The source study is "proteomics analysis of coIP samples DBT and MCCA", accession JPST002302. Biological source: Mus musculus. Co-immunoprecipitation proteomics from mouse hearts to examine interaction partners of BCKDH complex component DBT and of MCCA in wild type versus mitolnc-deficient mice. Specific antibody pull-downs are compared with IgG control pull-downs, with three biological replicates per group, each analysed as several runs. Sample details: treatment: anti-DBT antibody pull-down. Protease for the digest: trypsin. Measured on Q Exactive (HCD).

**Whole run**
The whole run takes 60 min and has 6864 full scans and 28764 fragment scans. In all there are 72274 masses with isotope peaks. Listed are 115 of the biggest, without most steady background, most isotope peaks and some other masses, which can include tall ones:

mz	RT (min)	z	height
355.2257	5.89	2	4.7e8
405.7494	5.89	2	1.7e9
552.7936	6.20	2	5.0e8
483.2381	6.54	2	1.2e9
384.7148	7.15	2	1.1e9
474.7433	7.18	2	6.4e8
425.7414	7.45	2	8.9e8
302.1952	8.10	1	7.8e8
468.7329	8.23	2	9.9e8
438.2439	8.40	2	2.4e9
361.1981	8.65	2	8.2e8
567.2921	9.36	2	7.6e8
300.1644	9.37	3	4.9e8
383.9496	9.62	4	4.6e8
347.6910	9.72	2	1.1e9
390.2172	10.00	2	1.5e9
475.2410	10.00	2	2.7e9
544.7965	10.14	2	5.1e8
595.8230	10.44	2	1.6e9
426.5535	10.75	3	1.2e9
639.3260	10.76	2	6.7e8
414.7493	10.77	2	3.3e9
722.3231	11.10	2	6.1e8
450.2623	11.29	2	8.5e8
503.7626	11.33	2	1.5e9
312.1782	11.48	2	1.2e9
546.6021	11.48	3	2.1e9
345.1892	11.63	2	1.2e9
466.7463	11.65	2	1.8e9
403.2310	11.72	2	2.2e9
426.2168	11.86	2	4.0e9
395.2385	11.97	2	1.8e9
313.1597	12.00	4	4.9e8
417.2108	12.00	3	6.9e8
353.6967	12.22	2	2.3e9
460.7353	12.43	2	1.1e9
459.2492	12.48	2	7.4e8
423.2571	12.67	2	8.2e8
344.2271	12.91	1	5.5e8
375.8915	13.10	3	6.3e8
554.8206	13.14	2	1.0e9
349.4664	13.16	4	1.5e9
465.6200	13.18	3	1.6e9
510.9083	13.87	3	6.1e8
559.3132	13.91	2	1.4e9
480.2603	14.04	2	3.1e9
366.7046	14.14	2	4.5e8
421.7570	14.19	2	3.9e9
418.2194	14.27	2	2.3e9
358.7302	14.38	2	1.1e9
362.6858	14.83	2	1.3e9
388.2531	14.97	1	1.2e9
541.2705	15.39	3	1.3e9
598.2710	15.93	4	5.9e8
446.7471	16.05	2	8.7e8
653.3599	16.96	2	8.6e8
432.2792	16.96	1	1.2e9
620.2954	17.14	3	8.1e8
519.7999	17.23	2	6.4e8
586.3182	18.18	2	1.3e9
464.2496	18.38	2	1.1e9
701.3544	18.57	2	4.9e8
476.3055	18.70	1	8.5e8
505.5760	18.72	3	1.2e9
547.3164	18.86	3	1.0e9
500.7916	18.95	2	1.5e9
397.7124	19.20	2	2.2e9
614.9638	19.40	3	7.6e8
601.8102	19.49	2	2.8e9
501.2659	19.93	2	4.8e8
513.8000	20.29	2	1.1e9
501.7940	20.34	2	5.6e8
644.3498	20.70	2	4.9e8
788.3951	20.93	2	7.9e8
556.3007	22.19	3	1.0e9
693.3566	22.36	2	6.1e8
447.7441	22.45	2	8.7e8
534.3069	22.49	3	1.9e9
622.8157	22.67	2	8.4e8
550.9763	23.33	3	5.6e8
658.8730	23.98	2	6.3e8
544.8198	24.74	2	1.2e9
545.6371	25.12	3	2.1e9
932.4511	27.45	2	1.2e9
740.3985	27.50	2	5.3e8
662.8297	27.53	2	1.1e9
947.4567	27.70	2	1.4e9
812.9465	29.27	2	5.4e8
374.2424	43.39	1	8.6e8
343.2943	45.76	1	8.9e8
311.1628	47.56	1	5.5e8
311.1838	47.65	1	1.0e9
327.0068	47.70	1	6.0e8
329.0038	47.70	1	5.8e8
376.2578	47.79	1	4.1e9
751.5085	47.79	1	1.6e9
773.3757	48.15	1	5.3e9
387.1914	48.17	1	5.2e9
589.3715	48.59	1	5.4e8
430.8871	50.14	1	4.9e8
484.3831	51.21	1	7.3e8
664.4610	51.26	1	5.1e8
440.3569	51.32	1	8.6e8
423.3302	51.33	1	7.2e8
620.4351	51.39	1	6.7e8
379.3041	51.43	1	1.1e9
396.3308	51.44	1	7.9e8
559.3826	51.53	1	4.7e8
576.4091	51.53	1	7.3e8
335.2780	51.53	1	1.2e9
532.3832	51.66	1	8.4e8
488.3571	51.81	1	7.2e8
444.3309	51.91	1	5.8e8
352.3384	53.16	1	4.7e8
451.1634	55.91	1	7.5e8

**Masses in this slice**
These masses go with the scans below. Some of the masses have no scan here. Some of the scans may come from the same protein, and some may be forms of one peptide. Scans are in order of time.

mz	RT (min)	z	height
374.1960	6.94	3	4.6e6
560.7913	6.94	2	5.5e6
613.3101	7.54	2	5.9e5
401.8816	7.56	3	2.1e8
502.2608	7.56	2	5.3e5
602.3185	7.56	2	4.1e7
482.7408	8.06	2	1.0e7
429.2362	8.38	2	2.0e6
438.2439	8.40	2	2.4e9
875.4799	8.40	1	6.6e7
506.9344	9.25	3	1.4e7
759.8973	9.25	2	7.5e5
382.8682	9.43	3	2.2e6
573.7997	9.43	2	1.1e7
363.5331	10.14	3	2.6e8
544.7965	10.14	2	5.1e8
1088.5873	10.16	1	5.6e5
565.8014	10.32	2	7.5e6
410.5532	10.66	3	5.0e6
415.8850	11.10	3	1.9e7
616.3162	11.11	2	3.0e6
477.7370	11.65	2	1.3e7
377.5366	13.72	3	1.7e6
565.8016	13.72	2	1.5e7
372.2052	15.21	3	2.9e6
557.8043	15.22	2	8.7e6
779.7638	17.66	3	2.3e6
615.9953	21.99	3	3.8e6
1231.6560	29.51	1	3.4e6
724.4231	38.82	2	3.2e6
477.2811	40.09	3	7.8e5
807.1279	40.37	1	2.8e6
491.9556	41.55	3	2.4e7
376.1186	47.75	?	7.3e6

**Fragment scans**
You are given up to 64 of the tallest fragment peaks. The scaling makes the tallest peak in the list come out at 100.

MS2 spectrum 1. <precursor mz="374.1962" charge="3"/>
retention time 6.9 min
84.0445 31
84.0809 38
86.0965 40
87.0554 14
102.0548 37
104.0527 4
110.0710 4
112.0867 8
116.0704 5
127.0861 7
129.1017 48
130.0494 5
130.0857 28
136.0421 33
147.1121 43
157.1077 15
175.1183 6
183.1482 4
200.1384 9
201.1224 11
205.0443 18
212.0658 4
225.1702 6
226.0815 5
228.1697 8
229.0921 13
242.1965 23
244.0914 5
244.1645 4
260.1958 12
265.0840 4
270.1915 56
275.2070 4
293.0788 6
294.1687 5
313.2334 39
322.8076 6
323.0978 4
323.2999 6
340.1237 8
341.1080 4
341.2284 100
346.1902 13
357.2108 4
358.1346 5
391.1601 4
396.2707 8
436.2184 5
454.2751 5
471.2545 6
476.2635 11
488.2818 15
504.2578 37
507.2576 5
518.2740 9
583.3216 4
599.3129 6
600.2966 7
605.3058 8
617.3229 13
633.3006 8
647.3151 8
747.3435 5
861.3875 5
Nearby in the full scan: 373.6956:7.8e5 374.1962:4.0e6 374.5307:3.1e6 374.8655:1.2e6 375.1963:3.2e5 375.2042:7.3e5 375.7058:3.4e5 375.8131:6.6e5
Matched peaks: y1 +K = 147.1121, y2 +I = 260.1958, y4 +NN = 488.2818, y5 +E = 617.3229, b2 +RL = 270.1915, b3 +A = 341.2284, b4 +M[+31.9898] = 504.2578, b5 +E = 633.3006, b6 +N = 747.3435, b7 +N = 861.3875, y1-H2O = 129.1017, y1-NH3 = 130.0857, y3-NH3 = 357.2108, y4-NH3 = 471.2545, y5-H2O = 599.3129, y5-NH3 = 600.2966, b2-NH3 2+ = 127.0861, a2 = 242.1965, a3 = 313.2334, a4 = 476.2635, a5 = 605.3058, internal EN-H2O = 226.0815, internal NN = 229.0921, internal EN = 244.0914, internal M[+31.9898]E-CO = 265.0840, internal M[+31.9898]E = 293.0788, internal ENN-H2O = 340.1237, internal ENN = 358.1346, imm(E-H2O) = 84.0445, imm(K-NH3) = 84.0809, imm(L/I) = 86.0965, imm(N) = 87.0554, imm(E) = 102.0548, imm(M) = 104.0527, imm(R-NH3) = 112.0867
Matches:
  RLAM[+31.9898]ENNIK (probable)

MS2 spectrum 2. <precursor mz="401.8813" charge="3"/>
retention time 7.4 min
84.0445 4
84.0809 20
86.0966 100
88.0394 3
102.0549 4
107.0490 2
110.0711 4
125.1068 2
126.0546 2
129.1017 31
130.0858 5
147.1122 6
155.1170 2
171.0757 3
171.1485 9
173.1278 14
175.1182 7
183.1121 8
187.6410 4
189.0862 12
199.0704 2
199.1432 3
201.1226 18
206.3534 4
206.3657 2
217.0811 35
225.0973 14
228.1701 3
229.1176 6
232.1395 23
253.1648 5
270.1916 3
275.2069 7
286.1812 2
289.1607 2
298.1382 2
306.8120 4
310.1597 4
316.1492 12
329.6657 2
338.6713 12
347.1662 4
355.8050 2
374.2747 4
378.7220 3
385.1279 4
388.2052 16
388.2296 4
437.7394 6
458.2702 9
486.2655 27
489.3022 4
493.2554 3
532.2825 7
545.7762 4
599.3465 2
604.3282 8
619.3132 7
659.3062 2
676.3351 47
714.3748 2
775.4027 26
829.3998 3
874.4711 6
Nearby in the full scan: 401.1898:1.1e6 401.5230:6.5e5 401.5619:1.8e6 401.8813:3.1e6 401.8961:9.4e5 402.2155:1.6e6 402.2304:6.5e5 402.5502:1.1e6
Matched peaks: y1 +R = 175.1182, y2 +G = 232.1395, y3 +D = 347.1662, y5 +GK = 532.2825, y6 +S = 619.3132, y6 2+ = 310.1597, y7 +G = 676.3351, y7 2+ = 338.6713, y8 +V = 775.4027, y8 2+ = 388.2052, y9 +V = 874.4711, y9 2+ = 437.7394, y11 2+ +SE = 545.7762, b2 +LS = 201.1226, y7-NH3 = 659.3062, y7-H2O 2+ = 329.6657, y10-H2O 2+ = 493.2554, b2-H2O = 183.1121, a2 = 173.1278, internal VV-CO = 171.1485, internal SE-CO = 189.0862, internal SE-H2O = 199.0704, internal VV = 199.1432, internal SE = 217.0811, internal EV = 229.1176, internal SEV-H2O = 298.1382, internal SEV = 316.1492, imm(E-H2O) = 84.0445, imm(K-NH3) = 84.0809, imm(L/I) = 86.0966, imm(D) = 88.0394, imm(E) = 102.0549
Matches:
  LSEVVGSGKDGR (confident)

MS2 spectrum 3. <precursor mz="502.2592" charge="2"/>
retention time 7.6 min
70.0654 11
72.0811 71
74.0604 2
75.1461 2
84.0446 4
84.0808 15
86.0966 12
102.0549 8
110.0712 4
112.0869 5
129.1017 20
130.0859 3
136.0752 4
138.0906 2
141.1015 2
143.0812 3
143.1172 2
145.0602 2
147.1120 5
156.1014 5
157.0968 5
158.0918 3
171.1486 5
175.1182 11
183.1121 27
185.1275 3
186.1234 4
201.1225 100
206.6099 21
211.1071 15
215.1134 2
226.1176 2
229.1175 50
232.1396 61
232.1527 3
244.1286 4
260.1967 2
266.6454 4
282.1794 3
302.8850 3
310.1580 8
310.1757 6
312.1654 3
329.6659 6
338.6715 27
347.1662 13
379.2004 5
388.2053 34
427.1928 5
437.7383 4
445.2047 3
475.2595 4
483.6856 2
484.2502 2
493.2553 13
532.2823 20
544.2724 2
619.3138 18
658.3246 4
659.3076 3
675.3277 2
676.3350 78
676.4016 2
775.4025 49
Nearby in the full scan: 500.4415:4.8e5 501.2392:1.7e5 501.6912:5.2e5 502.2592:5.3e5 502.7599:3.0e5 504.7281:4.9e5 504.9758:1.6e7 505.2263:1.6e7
Against scan 2, the neutral mass is about 200.12 Da lighter. The two peak together, so the shorter may have broken off the longer in the ion source. The peaks in common include that scan's y5, y6, y6 2+, y7, y7 2+, y8, y8 2+ and y9 2+.
Matched peaks: y1 +R = 175.1182, y2 +G = 232.1396, y3 +D = 347.1662, y4 +K = 475.2595, y5 +G = 532.2823, y5 2+ = 266.6454, y6 +S = 619.3138, y6 2+ = 310.1580, y7 +G = 676.3350, y7 2+ = 338.6715, y8 +V = 775.4025, y8 2+ = 388.2053, y9 2+ +V = 437.7383, b2 +EV = 229.1175, y1-NH3 = 158.0918, y2-NH3 = 215.1134, y7-H2O = 658.3246, y7-NH3 = 659.3076, y7-H2O 2+ = 329.6659, y8-H2O 2+ = 379.2004, b2-H2O = 211.1071, b3-H2O = 310.1757, a1 = 102.0549, a2 = 201.1225, prec-H2O 2+ = 493.2553, internal VG-CO = 129.1017, internal GS = 145.0602, internal VG = 157.0968, internal GK = 186.1234, internal KD = 244.1286, imm(V) = 72.0811, imm(E-H2O) = 84.0446, imm(K-NH3) = 84.0808, imm(R-NH3) = 112.0869
Matches:
  EVVGSGKDGR (confident)

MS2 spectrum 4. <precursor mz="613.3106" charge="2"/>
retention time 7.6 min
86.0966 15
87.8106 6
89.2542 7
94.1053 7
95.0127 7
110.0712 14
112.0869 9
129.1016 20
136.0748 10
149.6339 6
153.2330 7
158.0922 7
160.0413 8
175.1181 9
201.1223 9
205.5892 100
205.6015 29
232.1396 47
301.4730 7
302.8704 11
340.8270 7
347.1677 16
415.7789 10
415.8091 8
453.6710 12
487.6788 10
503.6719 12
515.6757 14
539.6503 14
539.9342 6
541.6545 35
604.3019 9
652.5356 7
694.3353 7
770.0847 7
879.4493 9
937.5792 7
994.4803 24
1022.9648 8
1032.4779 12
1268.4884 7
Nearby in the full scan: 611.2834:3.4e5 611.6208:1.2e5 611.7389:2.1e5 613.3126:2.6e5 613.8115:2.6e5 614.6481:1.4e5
Matched peaks: y1 +R = 175.1181, y2 +G = 232.1396, y3 +D = 347.1677, b2 +LS = 201.1223, b7 = 694.3353, b9 +GK = 879.4493, b10 +D = 994.4803, y1-NH3 = 158.0922, prec-H2O 2+ = 604.3019, imm(L/I) = 86.0966, imm(R-NH3) = 112.0869
Matches:
  LSEVVGSGKDGR and a sodium ion in place of a proton (+21.982 Da), position not fixed by the fragments (possible)

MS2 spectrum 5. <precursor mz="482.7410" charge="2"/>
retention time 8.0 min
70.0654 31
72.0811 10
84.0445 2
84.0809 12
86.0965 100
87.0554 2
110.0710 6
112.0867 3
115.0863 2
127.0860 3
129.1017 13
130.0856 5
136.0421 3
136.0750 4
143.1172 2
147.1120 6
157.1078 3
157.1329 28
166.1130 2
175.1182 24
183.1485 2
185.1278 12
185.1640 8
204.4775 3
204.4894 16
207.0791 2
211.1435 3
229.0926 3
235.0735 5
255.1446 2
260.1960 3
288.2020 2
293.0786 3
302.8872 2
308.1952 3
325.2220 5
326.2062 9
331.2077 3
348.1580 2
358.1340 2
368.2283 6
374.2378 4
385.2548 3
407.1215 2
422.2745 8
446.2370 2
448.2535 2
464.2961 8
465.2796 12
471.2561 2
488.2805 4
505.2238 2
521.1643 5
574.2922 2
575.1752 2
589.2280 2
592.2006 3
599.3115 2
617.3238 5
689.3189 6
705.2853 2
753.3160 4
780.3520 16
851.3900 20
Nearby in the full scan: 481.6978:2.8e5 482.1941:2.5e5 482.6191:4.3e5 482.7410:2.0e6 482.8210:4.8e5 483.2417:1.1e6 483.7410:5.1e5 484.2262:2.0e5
Against scan 1, the neutral mass is about 156.10 Da lighter. Recurring here: that scan's y1, y2, y4 and y5. Moved by the same mass: that scan's b3 to 185.1278 (b2 here), b4 to 348.1580 (b3 here), b7 to 705.2853 (b6 here).
Matched peaks: y1 +K = 147.1120, y2 +I = 260.1960, y3 +N = 374.2378, y4 +N = 488.2805, y5 +E = 617.3238, y6 +M[+31.9898] = 780.3520, y7 +A = 851.3900, b2 +LA = 185.1278, b3 +M[+31.9898] = 348.1580, b6 +ENN = 705.2853, y1-H2O = 129.1017, y1-NH3 = 130.0856, y4-NH3 = 471.2561, y5-H2O = 599.3115, a2 = 157.1329, internal AM[+31.9898]-CO = 207.0791, internal NN = 229.0926, internal AM[+31.9898] = 235.0735, internal M[+31.9898]E = 293.0786, internal ENN = 358.1340, internal M[+31.9898]EN = 407.1215, internal M[+31.9898]ENN = 521.1643, imm(E-H2O) = 84.0445, imm(K-NH3) = 84.0809, imm(L/I) = 86.0965, imm(N) = 87.0554
Matches:
  LAM[+31.9898]ENNIK (probable)

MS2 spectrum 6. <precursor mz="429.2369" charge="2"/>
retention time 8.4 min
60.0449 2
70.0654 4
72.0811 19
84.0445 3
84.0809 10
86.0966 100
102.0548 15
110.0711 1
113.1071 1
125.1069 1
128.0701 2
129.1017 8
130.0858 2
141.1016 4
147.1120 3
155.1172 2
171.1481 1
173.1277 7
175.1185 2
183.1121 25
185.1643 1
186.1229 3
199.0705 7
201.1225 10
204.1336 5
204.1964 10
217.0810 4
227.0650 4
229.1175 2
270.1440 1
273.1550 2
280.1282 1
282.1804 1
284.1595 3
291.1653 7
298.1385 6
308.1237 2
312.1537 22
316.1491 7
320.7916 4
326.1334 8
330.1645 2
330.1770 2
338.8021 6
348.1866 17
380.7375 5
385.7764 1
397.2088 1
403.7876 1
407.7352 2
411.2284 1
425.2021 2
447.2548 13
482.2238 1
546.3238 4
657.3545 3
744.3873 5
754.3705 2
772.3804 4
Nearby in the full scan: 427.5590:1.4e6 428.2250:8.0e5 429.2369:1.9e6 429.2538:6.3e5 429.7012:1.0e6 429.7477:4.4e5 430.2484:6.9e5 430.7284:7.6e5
Matched peaks: y1 +K = 147.1120, y2 +G = 204.1336, y3 +S = 291.1653, y4 +G = 348.1866, y5 +V = 447.2548, y6 +V = 546.3238, y7 +E[-18.0106] = 657.3545, y8 +S = 744.3873, b2 +LS = 201.1225, b3 +E[-18.0106] = 312.1537, y1-H2O = 129.1017, y1-NH3 = 130.0858, y2-H2O = 186.1229, y3-H2O = 273.1550, y4-H2O = 330.1770, b2-H2O = 183.1121, a2 = 173.1277, a3 = 284.1595, internal SE[-18.0106] = 199.0705, internal SE[-18.0106]V-H2O = 280.1282, internal SE[-18.0106]V = 298.1385, internal SE[-18.0106]VV = 397.2088, imm(S) = 60.0449, imm(V) = 72.0811, imm(K-NH3) = 84.0809, imm(L/I) = 86.0966
Matches:
  LSE[-18.0106]VVGSGK (likely)
  LS[-18.0106]EVVGSGK (unlikely)

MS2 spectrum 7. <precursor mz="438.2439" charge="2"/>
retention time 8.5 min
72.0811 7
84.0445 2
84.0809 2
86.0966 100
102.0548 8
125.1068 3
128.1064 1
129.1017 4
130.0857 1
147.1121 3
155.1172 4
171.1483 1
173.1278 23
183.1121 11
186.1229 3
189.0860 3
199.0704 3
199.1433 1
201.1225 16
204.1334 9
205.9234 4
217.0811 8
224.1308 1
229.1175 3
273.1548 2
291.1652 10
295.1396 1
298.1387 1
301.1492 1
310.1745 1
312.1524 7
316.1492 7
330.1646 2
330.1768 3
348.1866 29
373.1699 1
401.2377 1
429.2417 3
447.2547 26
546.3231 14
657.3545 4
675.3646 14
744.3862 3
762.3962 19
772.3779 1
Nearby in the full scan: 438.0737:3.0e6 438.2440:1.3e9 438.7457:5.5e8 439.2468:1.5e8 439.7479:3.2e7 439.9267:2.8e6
Relative to scan 2, this peptide measures about 328.15 Da lighter. Shared peaks include scan 2's b2. Moved by the same mass, divided by the ion's charge: scan 2's y5 to 204.1334 (y2 here), y6 to 291.1652 (y3 here), y7 to 348.1866 (y4 here), y8 to 447.2547 (y5 here), y8 2+ to 224.1308 (y5 2+ here).
Matched peaks: y1 +K = 147.1121, y2 +G = 204.1334, y3 +S = 291.1652, y4 +G = 348.1866, y5 +V = 447.2547, y5 2+ = 224.1308, y6 +V = 546.3231, y7 +E = 675.3646, y8 +S = 762.3962, b2 +LS = 201.1225, b3 +E = 330.1646, y1-H2O = 129.1017, y1-NH3 = 130.0857, y2-H2O = 186.1229, y3-H2O = 273.1548, y4-H2O = 330.1768, y7-H2O = 657.3545, y8-H2O = 744.3862, b2-H2O = 183.1121, b3-H2O = 312.1524, a2 = 173.1278, internal VV-CO = 171.1483, internal SE-CO = 189.0860, internal SE-H2O = 199.0704, internal VV = 199.1433, internal SE = 217.0811, internal EV = 229.1175, internal SEV-H2O = 298.1387, internal VGSG = 301.1492, internal SEV = 316.1492, imm(V) = 72.0811, imm(E-H2O) = 84.0445, imm(K-NH3) = 84.0809, imm(L/I) = 86.0966, imm(E) = 102.0548
Matches:
  LSEVVGSGK (confident)

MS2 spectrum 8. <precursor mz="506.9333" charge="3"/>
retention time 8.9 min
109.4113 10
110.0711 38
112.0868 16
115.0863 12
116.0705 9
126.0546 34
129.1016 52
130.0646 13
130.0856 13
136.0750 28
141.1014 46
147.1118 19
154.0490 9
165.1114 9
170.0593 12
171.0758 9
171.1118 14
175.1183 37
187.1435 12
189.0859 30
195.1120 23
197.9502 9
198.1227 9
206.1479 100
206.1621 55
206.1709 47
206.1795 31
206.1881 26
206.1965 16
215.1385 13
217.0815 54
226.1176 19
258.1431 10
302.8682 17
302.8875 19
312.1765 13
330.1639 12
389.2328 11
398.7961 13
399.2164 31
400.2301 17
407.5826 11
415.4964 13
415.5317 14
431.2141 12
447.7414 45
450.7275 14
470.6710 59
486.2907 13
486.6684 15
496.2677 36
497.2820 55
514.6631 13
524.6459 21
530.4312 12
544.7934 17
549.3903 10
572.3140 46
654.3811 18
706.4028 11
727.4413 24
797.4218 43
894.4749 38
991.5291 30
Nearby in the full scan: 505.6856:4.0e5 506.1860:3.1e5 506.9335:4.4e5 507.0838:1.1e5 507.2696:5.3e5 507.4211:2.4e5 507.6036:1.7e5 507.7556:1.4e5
Matched peaks: y1 +R = 175.1183, y4 +PK[+57.0215]D = 572.3140, y6 +PQ = 797.4218, y6 2+ = 399.2164, y7 +P = 894.4749, y7 2+ = 447.7414, y8 +P = 991.5291, y8 2+ = 496.2677, y9 2+ +P = 544.7934, b2 +SE = 217.0815, b3 +I = 330.1639, b4 +T = 431.2141, a2 = 189.0859, imm(R-NH3) = 112.0868
Matches:
  SEITPPPPQPK[+57.0215]DR (likely)

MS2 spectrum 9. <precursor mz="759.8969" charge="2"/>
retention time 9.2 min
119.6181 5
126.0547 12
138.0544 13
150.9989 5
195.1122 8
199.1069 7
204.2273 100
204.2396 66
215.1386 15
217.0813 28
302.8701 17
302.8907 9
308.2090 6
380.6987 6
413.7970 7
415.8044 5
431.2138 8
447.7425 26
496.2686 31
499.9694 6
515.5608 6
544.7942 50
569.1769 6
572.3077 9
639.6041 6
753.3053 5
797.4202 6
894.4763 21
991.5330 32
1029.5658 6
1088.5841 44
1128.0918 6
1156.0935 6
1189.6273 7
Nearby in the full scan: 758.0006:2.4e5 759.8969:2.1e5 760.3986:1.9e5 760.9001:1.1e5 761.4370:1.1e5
Matched peaks: y4 = 572.3077, y6 +PQ = 797.4202, y7 +P = 894.4763, y7 2+ = 447.7425, y8 +P = 991.5330, y8 2+ = 496.2686, y9 +P = 1088.5841, y9 2+ = 544.7942, y10 +T = 1189.6273, b2 +SE = 217.0813, b4 +IT = 431.2138, internal PP = 195.1122, internal TP = 199.1069, internal IT = 215.1386
Matches:
  SEITPPPPQPK[+57.0215]DR (likely)

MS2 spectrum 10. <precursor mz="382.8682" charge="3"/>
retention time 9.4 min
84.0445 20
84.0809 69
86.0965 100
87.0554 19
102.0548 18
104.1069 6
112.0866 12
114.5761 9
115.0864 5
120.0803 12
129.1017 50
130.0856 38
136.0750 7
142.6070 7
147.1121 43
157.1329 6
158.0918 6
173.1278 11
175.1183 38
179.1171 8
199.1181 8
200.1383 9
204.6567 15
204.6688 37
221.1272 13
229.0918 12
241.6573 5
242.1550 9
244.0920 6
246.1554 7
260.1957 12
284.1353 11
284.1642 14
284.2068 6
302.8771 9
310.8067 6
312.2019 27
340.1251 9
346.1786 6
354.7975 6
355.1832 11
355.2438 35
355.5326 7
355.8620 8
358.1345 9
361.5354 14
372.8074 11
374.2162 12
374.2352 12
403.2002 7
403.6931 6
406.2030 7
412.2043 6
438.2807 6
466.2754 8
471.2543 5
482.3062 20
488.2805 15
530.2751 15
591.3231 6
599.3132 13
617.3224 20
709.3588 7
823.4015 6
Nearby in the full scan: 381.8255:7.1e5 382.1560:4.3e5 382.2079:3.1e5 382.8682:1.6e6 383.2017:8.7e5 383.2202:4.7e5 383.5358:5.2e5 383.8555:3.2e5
Compared with scan 1, this peptide measures about 26.02 Da heavier. Recurring here: that scan's y1, y2, y4 and y5. Shifted by that mass: that scan's b4 to 530.2751.
Matched peaks: y1 +K = 147.1121, y2 +I = 260.1957, y3 +N = 374.2352, y4 +N = 488.2805, y5 +E = 617.3224, b1 +[+42.0106]-R = 199.1181, b2 +L = 312.2019, b4 +AM[+15.9949] = 530.2751, y1-H2O = 129.1017, y1-NH3 = 130.0856, y4-NH3 = 471.2543, y5-H2O = 599.3132, b4-CH4SO = 466.2754, b6-CH4SO = 709.3588, b7-CH4SO = 823.4015, a2 = 284.2068, a3 = 355.2438, prec-CH4SO 3+ = 361.5354, internal ENN-H2O = 340.1251, internal ENN = 358.1345, imm(E-H2O) = 84.0445, imm(K-NH3) = 84.0809, imm(L/I) = 86.0965, imm(N) = 87.0554, imm(E) = 102.0548, imm(R-NH3) = 112.0866
Matches:
  [+42.0106]-RLAM[+15.9949]ENNIK (probable)

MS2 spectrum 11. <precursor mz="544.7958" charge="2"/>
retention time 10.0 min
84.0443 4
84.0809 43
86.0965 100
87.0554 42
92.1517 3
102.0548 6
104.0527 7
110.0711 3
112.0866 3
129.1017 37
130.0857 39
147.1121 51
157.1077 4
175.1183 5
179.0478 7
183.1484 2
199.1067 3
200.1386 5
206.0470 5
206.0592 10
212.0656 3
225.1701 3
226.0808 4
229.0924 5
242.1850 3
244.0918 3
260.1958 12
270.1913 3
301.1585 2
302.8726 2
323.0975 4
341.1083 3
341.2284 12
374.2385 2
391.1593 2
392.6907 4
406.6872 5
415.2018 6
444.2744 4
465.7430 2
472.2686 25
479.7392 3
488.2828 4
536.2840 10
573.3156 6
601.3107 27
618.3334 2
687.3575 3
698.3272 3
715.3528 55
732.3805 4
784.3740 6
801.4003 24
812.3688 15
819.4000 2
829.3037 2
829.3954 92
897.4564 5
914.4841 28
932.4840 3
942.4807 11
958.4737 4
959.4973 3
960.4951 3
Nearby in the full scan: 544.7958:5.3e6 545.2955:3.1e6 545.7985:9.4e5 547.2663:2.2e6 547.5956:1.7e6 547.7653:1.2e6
Against scan 1, this peptide measures about 31.99 Da lighter. Shared peaks include that scan's b2, b3, y1, y2 and y4. Shifted by that mass: scan 1's b4 to 472.2686, b5 to 601.3107, b6 to 715.3528, b7 to 829.3954.
Matched peaks: y1 +K = 147.1121, y2 +I = 260.1958, y3 +N = 374.2385, y4 +N = 488.2828, y7 +AME = 819.4000, y8 +L = 932.4840, b2 +RL = 270.1913, b3 +A = 341.2284, b4 +M = 472.2686, b5 +E = 601.3107, b5 2+ = 301.1585, b6 +N = 715.3528, b7 +N = 829.3954, b7 2+ = 415.2018, b8 +I = 942.4807, y1-H2O = 129.1017, y1-NH3 = 130.0857, y2-H2O = 242.1850, b6-NH3 = 698.3272, b7-NH3 = 812.3688, b7-NH3 2+ = 406.6872, a4 = 444.2744, a5 = 573.3156, a6 = 687.3575, a7 = 801.4003, a8 = 914.4841, prec-NH3 2+ = 536.2840, internal EN-H2O = 226.0808, internal NN = 229.0924, internal EN = 244.0918, imm(E-H2O) = 84.0443, imm(K-NH3) = 84.0809, imm(L/I) = 86.0965, imm(N) = 87.0554, imm(E) = 102.0548, imm(M) = 104.0527, imm(R-NH3) = 112.0866
Matches:
  RLAMENNIK (confident)

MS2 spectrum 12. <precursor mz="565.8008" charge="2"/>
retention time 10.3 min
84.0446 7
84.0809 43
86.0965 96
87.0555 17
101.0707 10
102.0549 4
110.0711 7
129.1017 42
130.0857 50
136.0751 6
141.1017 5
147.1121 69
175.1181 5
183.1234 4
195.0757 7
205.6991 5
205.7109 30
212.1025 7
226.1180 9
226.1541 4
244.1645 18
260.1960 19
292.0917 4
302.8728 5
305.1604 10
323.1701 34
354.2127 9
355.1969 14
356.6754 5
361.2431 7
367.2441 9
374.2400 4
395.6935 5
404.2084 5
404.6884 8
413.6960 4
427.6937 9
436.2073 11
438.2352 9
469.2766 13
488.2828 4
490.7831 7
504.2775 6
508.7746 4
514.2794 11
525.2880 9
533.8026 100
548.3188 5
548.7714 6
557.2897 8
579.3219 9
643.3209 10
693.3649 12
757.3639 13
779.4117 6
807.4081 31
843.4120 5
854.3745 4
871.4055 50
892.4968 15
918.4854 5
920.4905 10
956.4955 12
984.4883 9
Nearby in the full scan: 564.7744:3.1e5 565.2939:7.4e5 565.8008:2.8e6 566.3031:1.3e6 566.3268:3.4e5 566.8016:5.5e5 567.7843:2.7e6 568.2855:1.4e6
Compared with scan 10, the neutral mass is about 16.00 Da lighter. Shared peaks include scan 10's y1, y2, y3 and y4. Moved by the same mass: scan 10's b1 to 183.1234, b4 to 514.2794.
Matched peaks: y1 +K = 147.1121, y2 +I = 260.1960, y3 +N = 374.2400, y4 +N = 488.2828, b1 +[+26.0157]-R = 183.1234, b3 +LA = 367.2441, b4 +M[+15.9949] = 514.2794, b5 +E = 643.3209, b6 +N = 757.3639, b7 +N = 871.4055, b7 2+ = 436.2073, b8 +I = 984.4883, y1-H2O = 129.1017, y1-NH3 = 130.0857, b5-CH4SO = 579.3219, b6-CH4SO = 693.3649, b7-CH4SO = 807.4081, b7-NH3 = 854.3745, b7-NH3 2+ = 427.6937, b8-CH4SO = 920.4905, a7 = 843.4120, a8 = 956.4955, prec-CH4SO 2+ = 533.8026, prec-NH3 2+ = 557.2897, imm(E-H2O) = 84.0446, imm(K-NH3) = 84.0809, imm(L/I) = 86.0965, imm(N) = 87.0555, imm(E) = 102.0549
Matches:
  [+26.0157]-RLAM[+15.9949]ENNIK (likely)

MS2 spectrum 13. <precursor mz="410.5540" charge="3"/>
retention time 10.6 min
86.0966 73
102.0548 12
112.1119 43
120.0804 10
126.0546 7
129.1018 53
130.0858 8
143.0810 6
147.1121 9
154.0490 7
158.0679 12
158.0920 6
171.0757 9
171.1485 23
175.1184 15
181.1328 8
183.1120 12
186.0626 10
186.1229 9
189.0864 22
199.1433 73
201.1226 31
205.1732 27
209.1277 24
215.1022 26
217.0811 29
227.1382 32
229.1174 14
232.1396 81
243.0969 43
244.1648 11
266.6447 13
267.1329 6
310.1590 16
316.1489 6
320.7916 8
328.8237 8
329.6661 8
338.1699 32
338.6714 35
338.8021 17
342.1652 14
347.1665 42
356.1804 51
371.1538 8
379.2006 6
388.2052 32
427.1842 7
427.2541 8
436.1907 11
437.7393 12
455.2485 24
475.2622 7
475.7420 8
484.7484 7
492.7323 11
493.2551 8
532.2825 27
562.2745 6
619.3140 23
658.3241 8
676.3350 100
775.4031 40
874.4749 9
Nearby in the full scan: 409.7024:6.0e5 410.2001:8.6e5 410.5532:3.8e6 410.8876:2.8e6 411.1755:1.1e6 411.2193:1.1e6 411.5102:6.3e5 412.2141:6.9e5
Relative to scan 2, this peptide measures about 26.02 Da heavier. Recurring here: that scan's y6, y6 2+, y7, y7 2+, y8, y8 2+, y9 and y9 2+. Moved by the same mass: scan 2's b2 to 227.1382.
Matched peaks: y1 +R = 175.1184, y2 +G = 232.1396, y3 +D = 347.1665, y4 +K = 475.2622, y5 +G = 532.2825, y5 2+ = 266.6447, y6 +S = 619.3140, y6 2+ = 310.1590, y7 +G = 676.3350, y7 2+ = 338.6714, y8 +V = 775.4031, y8 2+ = 388.2052, y9 +V = 874.4749, y9 2+ = 437.7393, b2 +[+26.0157]-LS = 227.1382, b3 +E = 356.1804, b4 +V = 455.2485, y1-NH3 = 158.0920, y7-H2O = 658.3241, y7-H2O 2+ = 329.6661, y8-H2O 2+ = 379.2006, y10-H2O 2+ = 493.2551, b2-H2O = 209.1277, b3-H2O = 338.1699, a1 = 112.1119, a2 = 199.1433, a4 = 427.2541, internal GK = 186.1229, internal SE-CO = 189.0864, internal EV-CO = 201.1226, internal SE = 217.0811, internal EV = 229.1174, internal SEV = 316.1489, imm(L/I) = 86.0966, imm(E) = 102.0548
Matches:
  [+26.0157]-LSEVVGSGKDGR (probable)

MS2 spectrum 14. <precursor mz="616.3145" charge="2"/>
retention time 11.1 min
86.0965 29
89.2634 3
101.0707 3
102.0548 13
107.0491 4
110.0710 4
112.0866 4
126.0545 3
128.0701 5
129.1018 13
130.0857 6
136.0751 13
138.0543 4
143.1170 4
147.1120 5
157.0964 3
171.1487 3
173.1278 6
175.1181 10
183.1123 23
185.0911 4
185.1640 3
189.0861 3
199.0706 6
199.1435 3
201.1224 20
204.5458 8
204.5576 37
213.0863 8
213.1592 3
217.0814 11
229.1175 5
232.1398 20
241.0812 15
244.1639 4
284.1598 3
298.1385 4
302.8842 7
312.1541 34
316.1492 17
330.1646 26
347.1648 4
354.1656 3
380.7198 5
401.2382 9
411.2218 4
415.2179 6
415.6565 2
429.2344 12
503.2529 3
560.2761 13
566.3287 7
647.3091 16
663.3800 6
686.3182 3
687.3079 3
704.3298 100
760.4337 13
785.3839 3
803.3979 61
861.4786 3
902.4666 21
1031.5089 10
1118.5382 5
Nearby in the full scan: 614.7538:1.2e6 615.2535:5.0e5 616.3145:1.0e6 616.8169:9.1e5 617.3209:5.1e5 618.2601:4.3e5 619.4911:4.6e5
Compared with scan 2, this peptide measures about 27.99 Da heavier. Shared peaks include that scan's b2, y1, y2 and y3. Shifted by that mass: scan 2's y5 to 560.2761, y6 to 647.3091, y7 to 704.3298, y8 to 803.3979, y9 to 902.4666.
Matched peaks: y1 +R = 175.1181, y2 +G = 232.1398, y3 +D = 347.1648, y4 +K[+27.9949] = 503.2529, y5 +G = 560.2761, y6 +S = 647.3091, y7 +G = 704.3298, y8 +V = 803.3979, y9 +V = 902.4666, y10 +E = 1031.5089, y11 +S = 1118.5382, b2 +LS = 201.1224, b3 +E = 330.1646, b4 +V = 429.2344, y7-H2O = 686.3182, y7-NH3 = 687.3079, y8-H2O = 785.3839, b2-H2O = 183.1123, b3-H2O = 312.1541, b4-H2O = 411.2218, a2 = 173.1278, a4 = 401.2382, internal VG-CO = 129.1018, internal VG = 157.0964, internal VV-CO = 171.1487, internal SE-CO = 189.0861, internal SE-H2O = 199.0706, internal VV = 199.1435, internal SE = 217.0814, internal EV = 229.1175, internal SEV-H2O = 298.1385, internal SEV = 316.1492, internal SEVV = 415.2179, imm(L/I) = 86.0965, imm(E) = 102.0548, imm(R-NH3) = 112.0866
Matches:
  LSEVVGSGK[+27.9949]DGR (probable)

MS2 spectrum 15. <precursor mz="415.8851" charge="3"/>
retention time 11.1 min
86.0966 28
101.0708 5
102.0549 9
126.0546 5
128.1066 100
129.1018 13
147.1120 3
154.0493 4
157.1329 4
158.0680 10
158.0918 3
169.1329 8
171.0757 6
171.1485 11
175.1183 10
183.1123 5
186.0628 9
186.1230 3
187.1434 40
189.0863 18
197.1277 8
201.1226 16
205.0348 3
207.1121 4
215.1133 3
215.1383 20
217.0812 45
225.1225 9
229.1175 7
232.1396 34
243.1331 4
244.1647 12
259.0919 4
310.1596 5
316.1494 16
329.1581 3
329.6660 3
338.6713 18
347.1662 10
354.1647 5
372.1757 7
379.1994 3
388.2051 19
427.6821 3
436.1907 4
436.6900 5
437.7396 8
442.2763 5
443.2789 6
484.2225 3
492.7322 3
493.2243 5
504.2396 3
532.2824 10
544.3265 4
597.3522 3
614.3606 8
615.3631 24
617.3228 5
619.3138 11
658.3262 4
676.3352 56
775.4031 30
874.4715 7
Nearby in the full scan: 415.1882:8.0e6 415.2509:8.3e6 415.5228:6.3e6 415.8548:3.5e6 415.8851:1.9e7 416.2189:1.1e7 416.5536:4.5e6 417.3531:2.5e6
Compared with scan 2, this peptide measures about 42.01 Da heavier. Shared peaks include scan 2's y6, y6 2+, y7, y7 2+, y8, y8 2+, y9 and y9 2+. Moved by the same mass: scan 2's b2 to 243.1331.
Matched peaks: y1 +R = 175.1183, y2 +G = 232.1396, y3 +D = 347.1662, y5 +GK = 532.2824, y6 +S = 619.3138, y6 2+ = 310.1596, y7 +G = 676.3352, y7 2+ = 338.6713, y8 +V = 775.4031, y8 2+ = 388.2051, y9 +V = 874.4715, y9 2+ = 437.7396, b2 +[+42.0106]-LS = 243.1331, b3 +E = 372.1757, y1-NH3 = 158.0918, y2-NH3 = 215.1133, y3-H2O = 329.1581, y7-H2O = 658.3262, y7-H2O 2+ = 329.6660, y8-H2O 2+ = 379.1994, b2-H2O = 225.1225, b3-H2O = 354.1647, a1 = 128.1066, a2 = 215.1383, internal GK = 186.1230, internal SE-CO = 189.0863, internal EV-CO = 201.1226, internal SE = 217.0812, internal EV = 229.1175, internal SEV = 316.1494, imm(L/I) = 86.0966, imm(E) = 102.0549
Matches:
  [+42.0106]-LSEVVGSGKDGR (likely)

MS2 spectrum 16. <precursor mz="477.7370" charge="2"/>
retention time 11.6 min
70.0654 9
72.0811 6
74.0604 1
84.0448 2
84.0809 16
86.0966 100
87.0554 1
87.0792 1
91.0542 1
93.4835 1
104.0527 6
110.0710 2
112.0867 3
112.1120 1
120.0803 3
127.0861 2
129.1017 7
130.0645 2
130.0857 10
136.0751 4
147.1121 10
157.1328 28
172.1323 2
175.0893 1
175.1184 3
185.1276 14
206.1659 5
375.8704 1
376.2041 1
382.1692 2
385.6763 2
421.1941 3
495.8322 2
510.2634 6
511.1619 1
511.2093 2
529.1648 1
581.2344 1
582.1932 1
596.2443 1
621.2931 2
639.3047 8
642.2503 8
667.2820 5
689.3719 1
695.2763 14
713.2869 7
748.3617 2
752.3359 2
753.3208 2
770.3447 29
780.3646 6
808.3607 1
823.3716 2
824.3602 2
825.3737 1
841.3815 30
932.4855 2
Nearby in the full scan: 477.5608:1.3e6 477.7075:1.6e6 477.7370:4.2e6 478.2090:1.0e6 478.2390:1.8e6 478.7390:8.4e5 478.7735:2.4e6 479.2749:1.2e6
Relative to scan 5, the neutral mass is about 10.01 Da lighter. Shared peaks include that scan's b2 and y1. Moved by the same mass: scan 5's b6 to 695.2763, y6 to 770.3447, y7 to 841.3815.
Matched peaks: y1 +K = 147.1121, y5 = 639.3047, y6 +M = 770.3447, y6 2+ = 385.6763, y7 +A = 841.3815, y7 2+ = 421.1941, b2 +LA = 185.1276, b5 +ME[+21.9819]N = 581.2344, b6 +N = 695.2763, b7 +I = 808.3607, y1-H2O = 129.1017, y1-NH3 = 130.0857, y5-H2O = 621.2931, y6-H2O = 752.3359, y6-NH3 = 753.3208, y7-H2O = 823.3716, y7-NH3 = 824.3602, a2 = 157.1328, a6 = 667.2820, a7 = 780.3646, imm(K-NH3) = 84.0809, imm(L/I) = 86.0966, imm(N) = 87.0554, imm(M) = 104.0527
Matches:
  LAMENNIK with a sodium ion in place of a proton (+21.982 Da); the site is not settled (probable)

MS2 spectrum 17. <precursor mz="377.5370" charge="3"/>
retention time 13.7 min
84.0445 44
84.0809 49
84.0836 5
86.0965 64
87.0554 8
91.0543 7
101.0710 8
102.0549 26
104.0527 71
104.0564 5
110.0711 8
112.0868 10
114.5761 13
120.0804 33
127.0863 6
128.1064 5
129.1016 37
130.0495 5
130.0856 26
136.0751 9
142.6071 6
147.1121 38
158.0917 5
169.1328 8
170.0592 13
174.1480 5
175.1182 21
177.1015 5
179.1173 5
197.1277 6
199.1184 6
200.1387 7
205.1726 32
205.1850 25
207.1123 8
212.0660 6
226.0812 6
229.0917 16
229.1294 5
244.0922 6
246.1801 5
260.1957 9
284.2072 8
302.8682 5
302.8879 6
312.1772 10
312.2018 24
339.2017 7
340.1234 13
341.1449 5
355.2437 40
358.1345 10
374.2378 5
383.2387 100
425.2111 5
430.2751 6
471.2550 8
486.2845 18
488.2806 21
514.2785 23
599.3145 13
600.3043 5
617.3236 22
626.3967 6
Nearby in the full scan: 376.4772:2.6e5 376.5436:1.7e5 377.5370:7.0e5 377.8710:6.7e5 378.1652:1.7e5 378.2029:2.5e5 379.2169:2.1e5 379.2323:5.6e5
Against scan 10, the neutral mass is about 15.99 Da lighter. Recurring here: that scan's b1, b2, y1, y2, y3, y4 and y5. Shifted by that mass: scan 10's b4 to 514.2785.
Matched peaks: y1 +K = 147.1121, y2 +I = 260.1957, y3 +N = 374.2378, y4 +N = 488.2806, y5 +E = 617.3236, b1 +[+42.0106]-R = 199.1184, b2 +L = 312.2018, b3 +A = 383.2387, b4 +M = 514.2785, y1-H2O = 129.1016, y1-NH3 = 130.0856, y4-NH3 = 471.2550, y5-H2O = 599.3145, a2 = 284.2072, a3 = 355.2437, a4 = 486.2845, internal EN-H2O = 226.0812, internal NN = 229.0917, internal EN = 244.0922, internal ENN-H2O = 340.1234, internal ENN = 358.1345, imm(E-H2O) = 84.0445, imm(K-NH3) = 84.0809, imm(L/I) = 86.0965, imm(N) = 87.0554, imm(E) = 102.0549, imm(M) = 104.0527, imm(R-NH3) = 112.0868
Matches:
  [+42.0106]-RLAMENNIK (probable)

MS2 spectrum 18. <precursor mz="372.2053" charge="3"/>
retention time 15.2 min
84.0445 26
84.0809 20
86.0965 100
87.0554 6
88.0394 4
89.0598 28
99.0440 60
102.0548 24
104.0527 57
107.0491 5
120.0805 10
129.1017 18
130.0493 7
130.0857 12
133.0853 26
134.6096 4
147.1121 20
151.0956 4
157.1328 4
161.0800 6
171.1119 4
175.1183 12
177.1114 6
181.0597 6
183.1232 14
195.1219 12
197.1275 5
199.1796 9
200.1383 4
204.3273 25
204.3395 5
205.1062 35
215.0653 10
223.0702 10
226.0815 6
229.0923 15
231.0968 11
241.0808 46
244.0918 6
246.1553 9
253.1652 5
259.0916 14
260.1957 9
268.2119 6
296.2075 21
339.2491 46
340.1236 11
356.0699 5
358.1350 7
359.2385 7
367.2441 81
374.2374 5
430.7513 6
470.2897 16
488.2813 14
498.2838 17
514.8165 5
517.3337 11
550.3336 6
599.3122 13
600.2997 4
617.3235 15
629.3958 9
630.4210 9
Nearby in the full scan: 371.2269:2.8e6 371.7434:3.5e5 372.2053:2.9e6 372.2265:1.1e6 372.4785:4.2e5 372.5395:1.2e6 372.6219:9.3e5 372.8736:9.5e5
Compared with scan 11, this peptide measures about 26.02 Da heavier. Shared peaks include scan 11's y1, y2, y3 and y4. Moved by the same mass: scan 11's b2 to 296.2075, b3 to 367.2441, b4 to 498.2838.
Matched peaks: y1 +K = 147.1121, y2 +I = 260.1957, y3 +N = 374.2374, y4 +N = 488.2813, y5 +E = 617.3235, b1 +[+26.0157]-R = 183.1232, b2 +L = 296.2075, b3 +A = 367.2441, b4 +M = 498.2838, y1-H2O = 129.1017, y1-NH3 = 130.0857, y5-H2O = 599.3122, y5-NH3 = 600.2997, b3-H2O 2+ = 175.1183, a2 = 268.2119, a3 = 339.2491, a4 = 470.2897, internal EN-H2O = 226.0815, internal NN = 229.0923, internal EN = 244.0918, internal ENN-H2O = 340.1236, internal ENN = 358.1350, imm(E-H2O) = 84.0445, imm(K-NH3) = 84.0809, imm(L/I) = 86.0965, imm(N) = 87.0554, imm(E) = 102.0548, imm(M) = 104.0527
Matches:
  [+26.0157]-RLAMENNIK (probable)

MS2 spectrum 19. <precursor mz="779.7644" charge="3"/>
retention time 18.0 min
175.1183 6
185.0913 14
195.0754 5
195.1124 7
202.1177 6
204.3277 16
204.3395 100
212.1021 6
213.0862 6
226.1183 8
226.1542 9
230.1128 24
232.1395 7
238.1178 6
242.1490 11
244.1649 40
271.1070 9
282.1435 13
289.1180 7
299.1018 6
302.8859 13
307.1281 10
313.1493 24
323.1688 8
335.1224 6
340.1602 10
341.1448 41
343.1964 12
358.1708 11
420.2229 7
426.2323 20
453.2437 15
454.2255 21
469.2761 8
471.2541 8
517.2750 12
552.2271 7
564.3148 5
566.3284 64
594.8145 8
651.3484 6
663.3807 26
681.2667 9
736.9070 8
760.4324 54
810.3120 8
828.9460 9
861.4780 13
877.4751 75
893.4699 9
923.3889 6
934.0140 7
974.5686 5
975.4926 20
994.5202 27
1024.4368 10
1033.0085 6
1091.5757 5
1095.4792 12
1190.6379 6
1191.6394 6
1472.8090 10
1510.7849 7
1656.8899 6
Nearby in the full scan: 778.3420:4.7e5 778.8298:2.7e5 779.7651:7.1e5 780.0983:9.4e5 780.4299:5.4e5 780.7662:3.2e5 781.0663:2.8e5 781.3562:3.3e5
Matched peaks: y2 +PK = 244.1649, y4 +PQ = 469.2761, y5 +P = 566.3284, y6 +P = 663.3807, y7 +P = 760.4324, y8 +T = 861.4780, y9 +I = 974.5686, y11 +SE = 1190.6379, y13 +PK[+57.0215] = 1472.8090, y13 2+ = 736.9070, y15 +PS = 1656.8899, y15 2+ = 828.9460, y16 2+ +P = 877.4751, y17 2+ +L = 934.0140, b2 +QT = 230.1128, b4 +GA = 358.1708, b5 +I = 471.2541, y2-H2O = 226.1542, b2-H2O = 212.1021, b2-NH3 = 213.0862, b4-H2O = 340.1602, b4-NH3 = 341.1448, b5-H2O = 453.2437, b5-NH3 = 454.2255, a2 = 202.1177, internal PS = 185.0913, internal PP = 195.1124, internal PQ = 226.1183, internal GAI = 242.1490, internal PPS = 282.1435, internal PPQ = 323.1688, internal TGAI = 343.1964, internal PPPQ = 420.2229, internal PPPPQ = 517.2750, internal PPSPK[+57.0215] = 564.3148, internal PPSPK[+57.0215]S = 651.3484, y11 isotope = 1191.6394
Matches:
  QTGAILPPSPK[+57.0215]SEITPPPPQPK (likely)

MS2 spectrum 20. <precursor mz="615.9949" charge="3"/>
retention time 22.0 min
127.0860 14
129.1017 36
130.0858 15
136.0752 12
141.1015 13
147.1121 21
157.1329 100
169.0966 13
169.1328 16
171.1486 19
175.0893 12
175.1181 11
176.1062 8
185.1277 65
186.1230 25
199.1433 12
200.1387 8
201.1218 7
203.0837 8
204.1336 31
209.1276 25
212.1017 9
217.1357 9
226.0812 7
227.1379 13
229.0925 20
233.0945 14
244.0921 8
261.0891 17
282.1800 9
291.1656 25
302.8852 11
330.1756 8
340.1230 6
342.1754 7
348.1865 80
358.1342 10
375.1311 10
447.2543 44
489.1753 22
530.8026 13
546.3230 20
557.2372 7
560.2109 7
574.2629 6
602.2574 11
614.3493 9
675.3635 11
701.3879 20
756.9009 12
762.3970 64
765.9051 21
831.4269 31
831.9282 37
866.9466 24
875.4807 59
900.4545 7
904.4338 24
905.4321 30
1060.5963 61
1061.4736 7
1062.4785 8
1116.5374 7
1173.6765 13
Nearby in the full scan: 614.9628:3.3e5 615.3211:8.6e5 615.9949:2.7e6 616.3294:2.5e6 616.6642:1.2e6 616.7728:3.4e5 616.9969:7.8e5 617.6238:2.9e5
Relative to scan 7, the neutral mass is about 970.49 Da heavier. Recurring here: scan 7's y1, y2, y3, y4, y5, y6, y7 and y8.
Matched peaks: y1 +K = 147.1121, y2 +G = 204.1336, y3 +S = 291.1656, y4 +G = 348.1865, y5 +V = 447.2543, y6 +V = 546.3230, y7 +E = 675.3635, y8 +S = 762.3970, y9 +L = 875.4807, y10 +K[+57.0215] = 1060.5963, y10 2+ = 530.8026, y11 +I = 1173.6765, y13 2+ +NN = 701.3879, y14 2+ +E = 765.9051, y15 2+ +M = 831.4269, y16 2+ +A = 866.9466, b2 +LA = 185.1277, y1-H2O = 129.1017, y1-NH3 = 130.0858, y2-H2O = 186.1230, y4-H2O = 330.1756, y14-H2O 2+ = 756.9009, a2 = 157.1329, internal VV-CO = 171.1486, internal AM-CO = 175.0893, internal VV = 199.1433, internal LS = 201.1218, internal AM = 203.0837, internal EN-H2O = 226.0812, internal NN = 229.0925, internal ME-CO = 233.0945, internal EN = 244.0921, internal ME = 261.0891, internal ENN-H2O = 340.1230, internal NNI = 342.1754, internal ENN = 358.1342, internal MEN = 375.1311, internal MENN = 489.1753, y15 2+ isotope = 831.9282
Matches:
  LAMENNIK[+57.0215]LSEVVGSGK (probable)

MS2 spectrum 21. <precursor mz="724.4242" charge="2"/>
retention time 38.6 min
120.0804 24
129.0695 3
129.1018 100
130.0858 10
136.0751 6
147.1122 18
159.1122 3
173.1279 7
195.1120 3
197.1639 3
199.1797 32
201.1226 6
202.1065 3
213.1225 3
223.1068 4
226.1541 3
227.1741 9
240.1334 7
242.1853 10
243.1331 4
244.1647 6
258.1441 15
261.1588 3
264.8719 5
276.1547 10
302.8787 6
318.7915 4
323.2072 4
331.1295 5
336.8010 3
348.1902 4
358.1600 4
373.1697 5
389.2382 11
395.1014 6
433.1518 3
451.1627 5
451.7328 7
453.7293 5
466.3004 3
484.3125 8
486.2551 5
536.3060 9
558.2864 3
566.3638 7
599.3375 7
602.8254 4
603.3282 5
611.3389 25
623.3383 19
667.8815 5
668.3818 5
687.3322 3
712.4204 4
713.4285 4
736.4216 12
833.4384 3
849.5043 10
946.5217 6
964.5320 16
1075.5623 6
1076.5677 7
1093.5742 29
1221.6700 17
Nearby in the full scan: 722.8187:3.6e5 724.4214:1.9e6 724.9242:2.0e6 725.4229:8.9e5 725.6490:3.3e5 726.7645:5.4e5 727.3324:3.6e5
Matched peaks: y1 +K = 147.1122, y2 +E = 276.1547, y3 +L = 389.2382, y4 +F = 536.3060, y5 +S = 623.3383, y6 +L = 736.4216, y7 +I = 849.5043, y8 +D = 964.5320, y9 +E = 1093.5742, y10 +K = 1221.6700, y10 2+ = 611.3389, y11 2+ +L = 667.8815, b2 +IL = 227.1741, b4 +KE = 484.3125, b5 +D = 599.3375, b6 +I = 712.4204, y1-H2O = 129.1018, y1-NH3 = 130.0858, y2-H2O = 258.1441, y8-H2O = 946.5217, y9-H2O = 1075.5623, y10-NH3 2+ = 602.8254, b4-H2O = 466.3004, a2 = 199.1797, internal LS-CO = 173.1279, internal LS = 201.1226, internal LK = 242.1853, internal LE = 243.1331, internal FL = 261.1588, internal LSF = 348.1902, internal EDI = 358.1600, internal KED = 373.1697, internal LKED = 486.2551, imm(F) = 120.0804, y10-NH3 2+ isotope = 603.3282, y11 2+ isotope = 668.3818, y9-H2O isotope = 1076.5677
Matches:
  ILKEDILSFLEK (confident)

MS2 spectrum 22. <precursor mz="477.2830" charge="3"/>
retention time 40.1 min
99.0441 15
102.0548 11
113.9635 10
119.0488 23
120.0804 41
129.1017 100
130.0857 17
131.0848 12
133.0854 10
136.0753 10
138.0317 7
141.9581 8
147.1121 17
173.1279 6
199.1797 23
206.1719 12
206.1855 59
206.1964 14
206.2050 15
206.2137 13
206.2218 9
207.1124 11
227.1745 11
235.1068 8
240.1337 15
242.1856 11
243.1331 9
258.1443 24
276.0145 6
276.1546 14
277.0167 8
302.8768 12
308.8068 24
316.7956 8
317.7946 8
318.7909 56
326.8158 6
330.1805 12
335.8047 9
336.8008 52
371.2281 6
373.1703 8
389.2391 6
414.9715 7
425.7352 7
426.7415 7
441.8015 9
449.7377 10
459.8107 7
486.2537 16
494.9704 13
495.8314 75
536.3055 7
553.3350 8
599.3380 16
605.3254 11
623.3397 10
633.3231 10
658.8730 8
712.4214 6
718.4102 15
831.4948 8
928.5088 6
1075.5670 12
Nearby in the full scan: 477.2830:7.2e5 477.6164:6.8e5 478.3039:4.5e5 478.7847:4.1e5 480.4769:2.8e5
Relative to scan 21, the neutral mass is about 18.01 Da lighter. Recurring here: scan 21's b2, b5, b6, y1, y2, y3 and y4. Moved by the same mass, divided by the ion's charge: that scan's y5 to 605.3254, y6 to 718.4102, y7 to 831.4948, y9 to 1075.5670, y11 2+ to 658.8730.
Matched peaks: y1 +K = 147.1121, y2 +E = 276.1546, y3 +L = 389.2391, y4 +F = 536.3055, y5 +S[-18.0106] = 605.3254, y6 +L = 718.4102, y7 +I = 831.4948, y9 +ED = 1075.5670, y11 2+ +LK = 658.8730, b2 +IL = 227.1745, b5 +KED = 599.3380, b6 +I = 712.4214, y1-H2O = 129.1017, y1-NH3 = 130.0857, y2-H2O = 258.1443, y3-H2O = 371.2281, y8-H2O = 928.5088, a2 = 199.1797, internal LS[-18.0106]F = 330.1805, internal KED = 373.1703, internal LKED = 486.2537, imm(E) = 102.0548, imm(F) = 120.0804
Matches:
  ILKEDILS[-18.0106]FLEK (likely)

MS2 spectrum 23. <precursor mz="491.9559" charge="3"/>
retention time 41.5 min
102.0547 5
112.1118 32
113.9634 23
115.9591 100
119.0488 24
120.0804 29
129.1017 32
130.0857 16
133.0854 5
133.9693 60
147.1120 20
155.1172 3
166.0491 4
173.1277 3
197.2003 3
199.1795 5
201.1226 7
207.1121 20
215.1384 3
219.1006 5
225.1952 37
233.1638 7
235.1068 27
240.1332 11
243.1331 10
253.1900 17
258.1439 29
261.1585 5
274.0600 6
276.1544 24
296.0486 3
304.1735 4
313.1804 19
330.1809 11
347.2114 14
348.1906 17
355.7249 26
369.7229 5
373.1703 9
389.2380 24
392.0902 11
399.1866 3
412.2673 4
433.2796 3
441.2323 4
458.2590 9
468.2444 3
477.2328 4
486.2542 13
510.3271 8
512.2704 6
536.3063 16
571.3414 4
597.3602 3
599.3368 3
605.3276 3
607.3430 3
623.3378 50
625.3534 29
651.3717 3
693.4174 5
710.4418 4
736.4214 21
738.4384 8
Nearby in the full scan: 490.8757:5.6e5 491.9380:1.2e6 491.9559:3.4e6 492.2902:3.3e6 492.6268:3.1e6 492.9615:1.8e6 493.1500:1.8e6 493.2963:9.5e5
Compared with scan 21, the neutral mass is about 26.01 Da heavier. The peaks in common include scan 21's y1, y2, y3, y4, y5 and y6. Moved by the same mass: scan 21's b2 to 253.1900, b4 to 510.3271, b5 to 625.3534, b6 to 738.4384.
Matched peaks: y1 +K = 147.1120, y2 +E = 276.1544, y3 +L = 389.2380, y4 +F = 536.3063, y5 +S = 623.3378, y6 +L = 736.4214, b2 +[+26.0157]-IL = 253.1900, b4 +KE = 510.3271, b5 +D = 625.3534, b5 2+ = 313.1804, b6 +I = 738.4384, b6 2+ = 369.7229, y1-H2O = 129.1017, y1-NH3 = 130.0857, y2-H2O = 258.1439, y5-H2O = 605.3276, b5-H2O = 607.3430, b5-H2O 2+ = 304.1735, a1 = 112.1118, a2 = 225.1952, a5 = 597.3602, a6 = 710.4418, internal LS-CO = 173.1277, internal LS = 201.1226, internal SF-CO = 207.1121, internal LE-CO = 215.1384, internal FL-CO = 233.1638, internal SF = 235.1068, internal LE = 243.1331, internal FL = 261.1585, internal LSF-H2O = 330.1809, internal LSF = 348.1906, internal KED = 373.1703, internal SFLE = 477.2328, internal LKED = 486.2542, imm(E) = 102.0547, imm(F) = 120.0804
Matches:
  [+26.0157]-ILKEDILSFLEK (probable)

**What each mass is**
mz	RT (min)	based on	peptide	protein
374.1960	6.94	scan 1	RLAM[+31.9898]ENNIK	Dbt
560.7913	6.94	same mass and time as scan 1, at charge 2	RLAM[+31.9898]ENNIK	Dbt
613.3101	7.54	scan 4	LSEVVGSGKDGR with a sodium ion in place of a proton (+21.982 Da) (unlocalised) (only a guess)	Dbt, if the peptide is right
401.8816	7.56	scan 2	LSEVVGSGKDGR	Dbt
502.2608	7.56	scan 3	EVVGSGKDGR	Dbt
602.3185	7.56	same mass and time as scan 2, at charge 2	LSEVVGSGKDGR	Dbt
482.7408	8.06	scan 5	LAM[+31.9898]ENNIK	Dbt
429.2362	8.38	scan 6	LSE[-18.0106]VVGSGK (site uncertain)	Dbt
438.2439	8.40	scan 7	LSEVVGSGK	Dbt
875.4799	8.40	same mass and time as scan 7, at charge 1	LSEVVGSGK	Dbt
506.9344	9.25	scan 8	SEITPPPPQPK[+57.0215]DR (uncertain)	Dbt, if the peptide is right
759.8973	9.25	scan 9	SEITPPPPQPK[+57.0215]DR (uncertain)	Dbt, if the peptide is right
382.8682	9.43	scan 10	[+42.0106]-RLAM[+15.9949]ENNIK	Dbt
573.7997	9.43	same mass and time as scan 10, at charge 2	[+42.0106]-RLAM[+15.9949]ENNIK	Dbt
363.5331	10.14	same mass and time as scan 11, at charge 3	RLAMENNIK	Dbt
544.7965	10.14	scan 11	RLAMENNIK	Dbt
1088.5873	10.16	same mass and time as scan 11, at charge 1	RLAMENNIK	Dbt
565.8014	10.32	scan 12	[+26.0157]-RLAM[+15.9949]ENNIK (uncertain)	Dbt, if the peptide is right
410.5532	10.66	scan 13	[+26.0157]-LSEVVGSGKDGR	Dbt
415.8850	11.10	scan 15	[+42.0106]-LSEVVGSGKDGR (uncertain)	Dbt, if the peptide is right
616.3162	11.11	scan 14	LSEVVGSGK[+27.9949]DGR	Dbt
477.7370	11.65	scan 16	LAMENNIK, carrying a sodium ion in place of a proton (+21.982 Da) at an undetermined site	Dbt
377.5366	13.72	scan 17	[+42.0106]-RLAMENNIK	Dbt
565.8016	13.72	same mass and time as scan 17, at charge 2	[+42.0106]-RLAMENNIK	Dbt
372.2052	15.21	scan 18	[+26.0157]-RLAMENNIK	Dbt
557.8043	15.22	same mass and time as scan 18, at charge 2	[+26.0157]-RLAMENNIK	Dbt
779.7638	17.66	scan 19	QTGAILPPSPK[+57.0215]SEITPPPPQPK (uncertain)	Dbt, if the peptide is right
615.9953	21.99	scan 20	LAMENNIK[+57.0215]LSEVVGSGK	Dbt
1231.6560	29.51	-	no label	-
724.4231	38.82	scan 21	ILKEDILSFLEK	Dbt
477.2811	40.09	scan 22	ILKEDILS[-18.0106]FLEK (uncertain)	Dbt, if the peptide is right
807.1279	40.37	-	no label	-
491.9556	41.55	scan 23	[+26.0157]-ILKEDILSFLEK	Dbt
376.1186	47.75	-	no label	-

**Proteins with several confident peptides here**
- Scans 1, 2, 3, 5, 6, 7, 10, 11, 13, 14, 16, 17, 18, 20, 21 and 23: 7 peptides of Lipoamide acyltransferase component of branched-chain alpha-keto acid dehydrogenase complex, mitochondrial (Dbt, P53395). These scans cover residues 179-211 of its 482 residues. Scans 4, 8, 9, 12, 15, 19 and 22 may belong here too.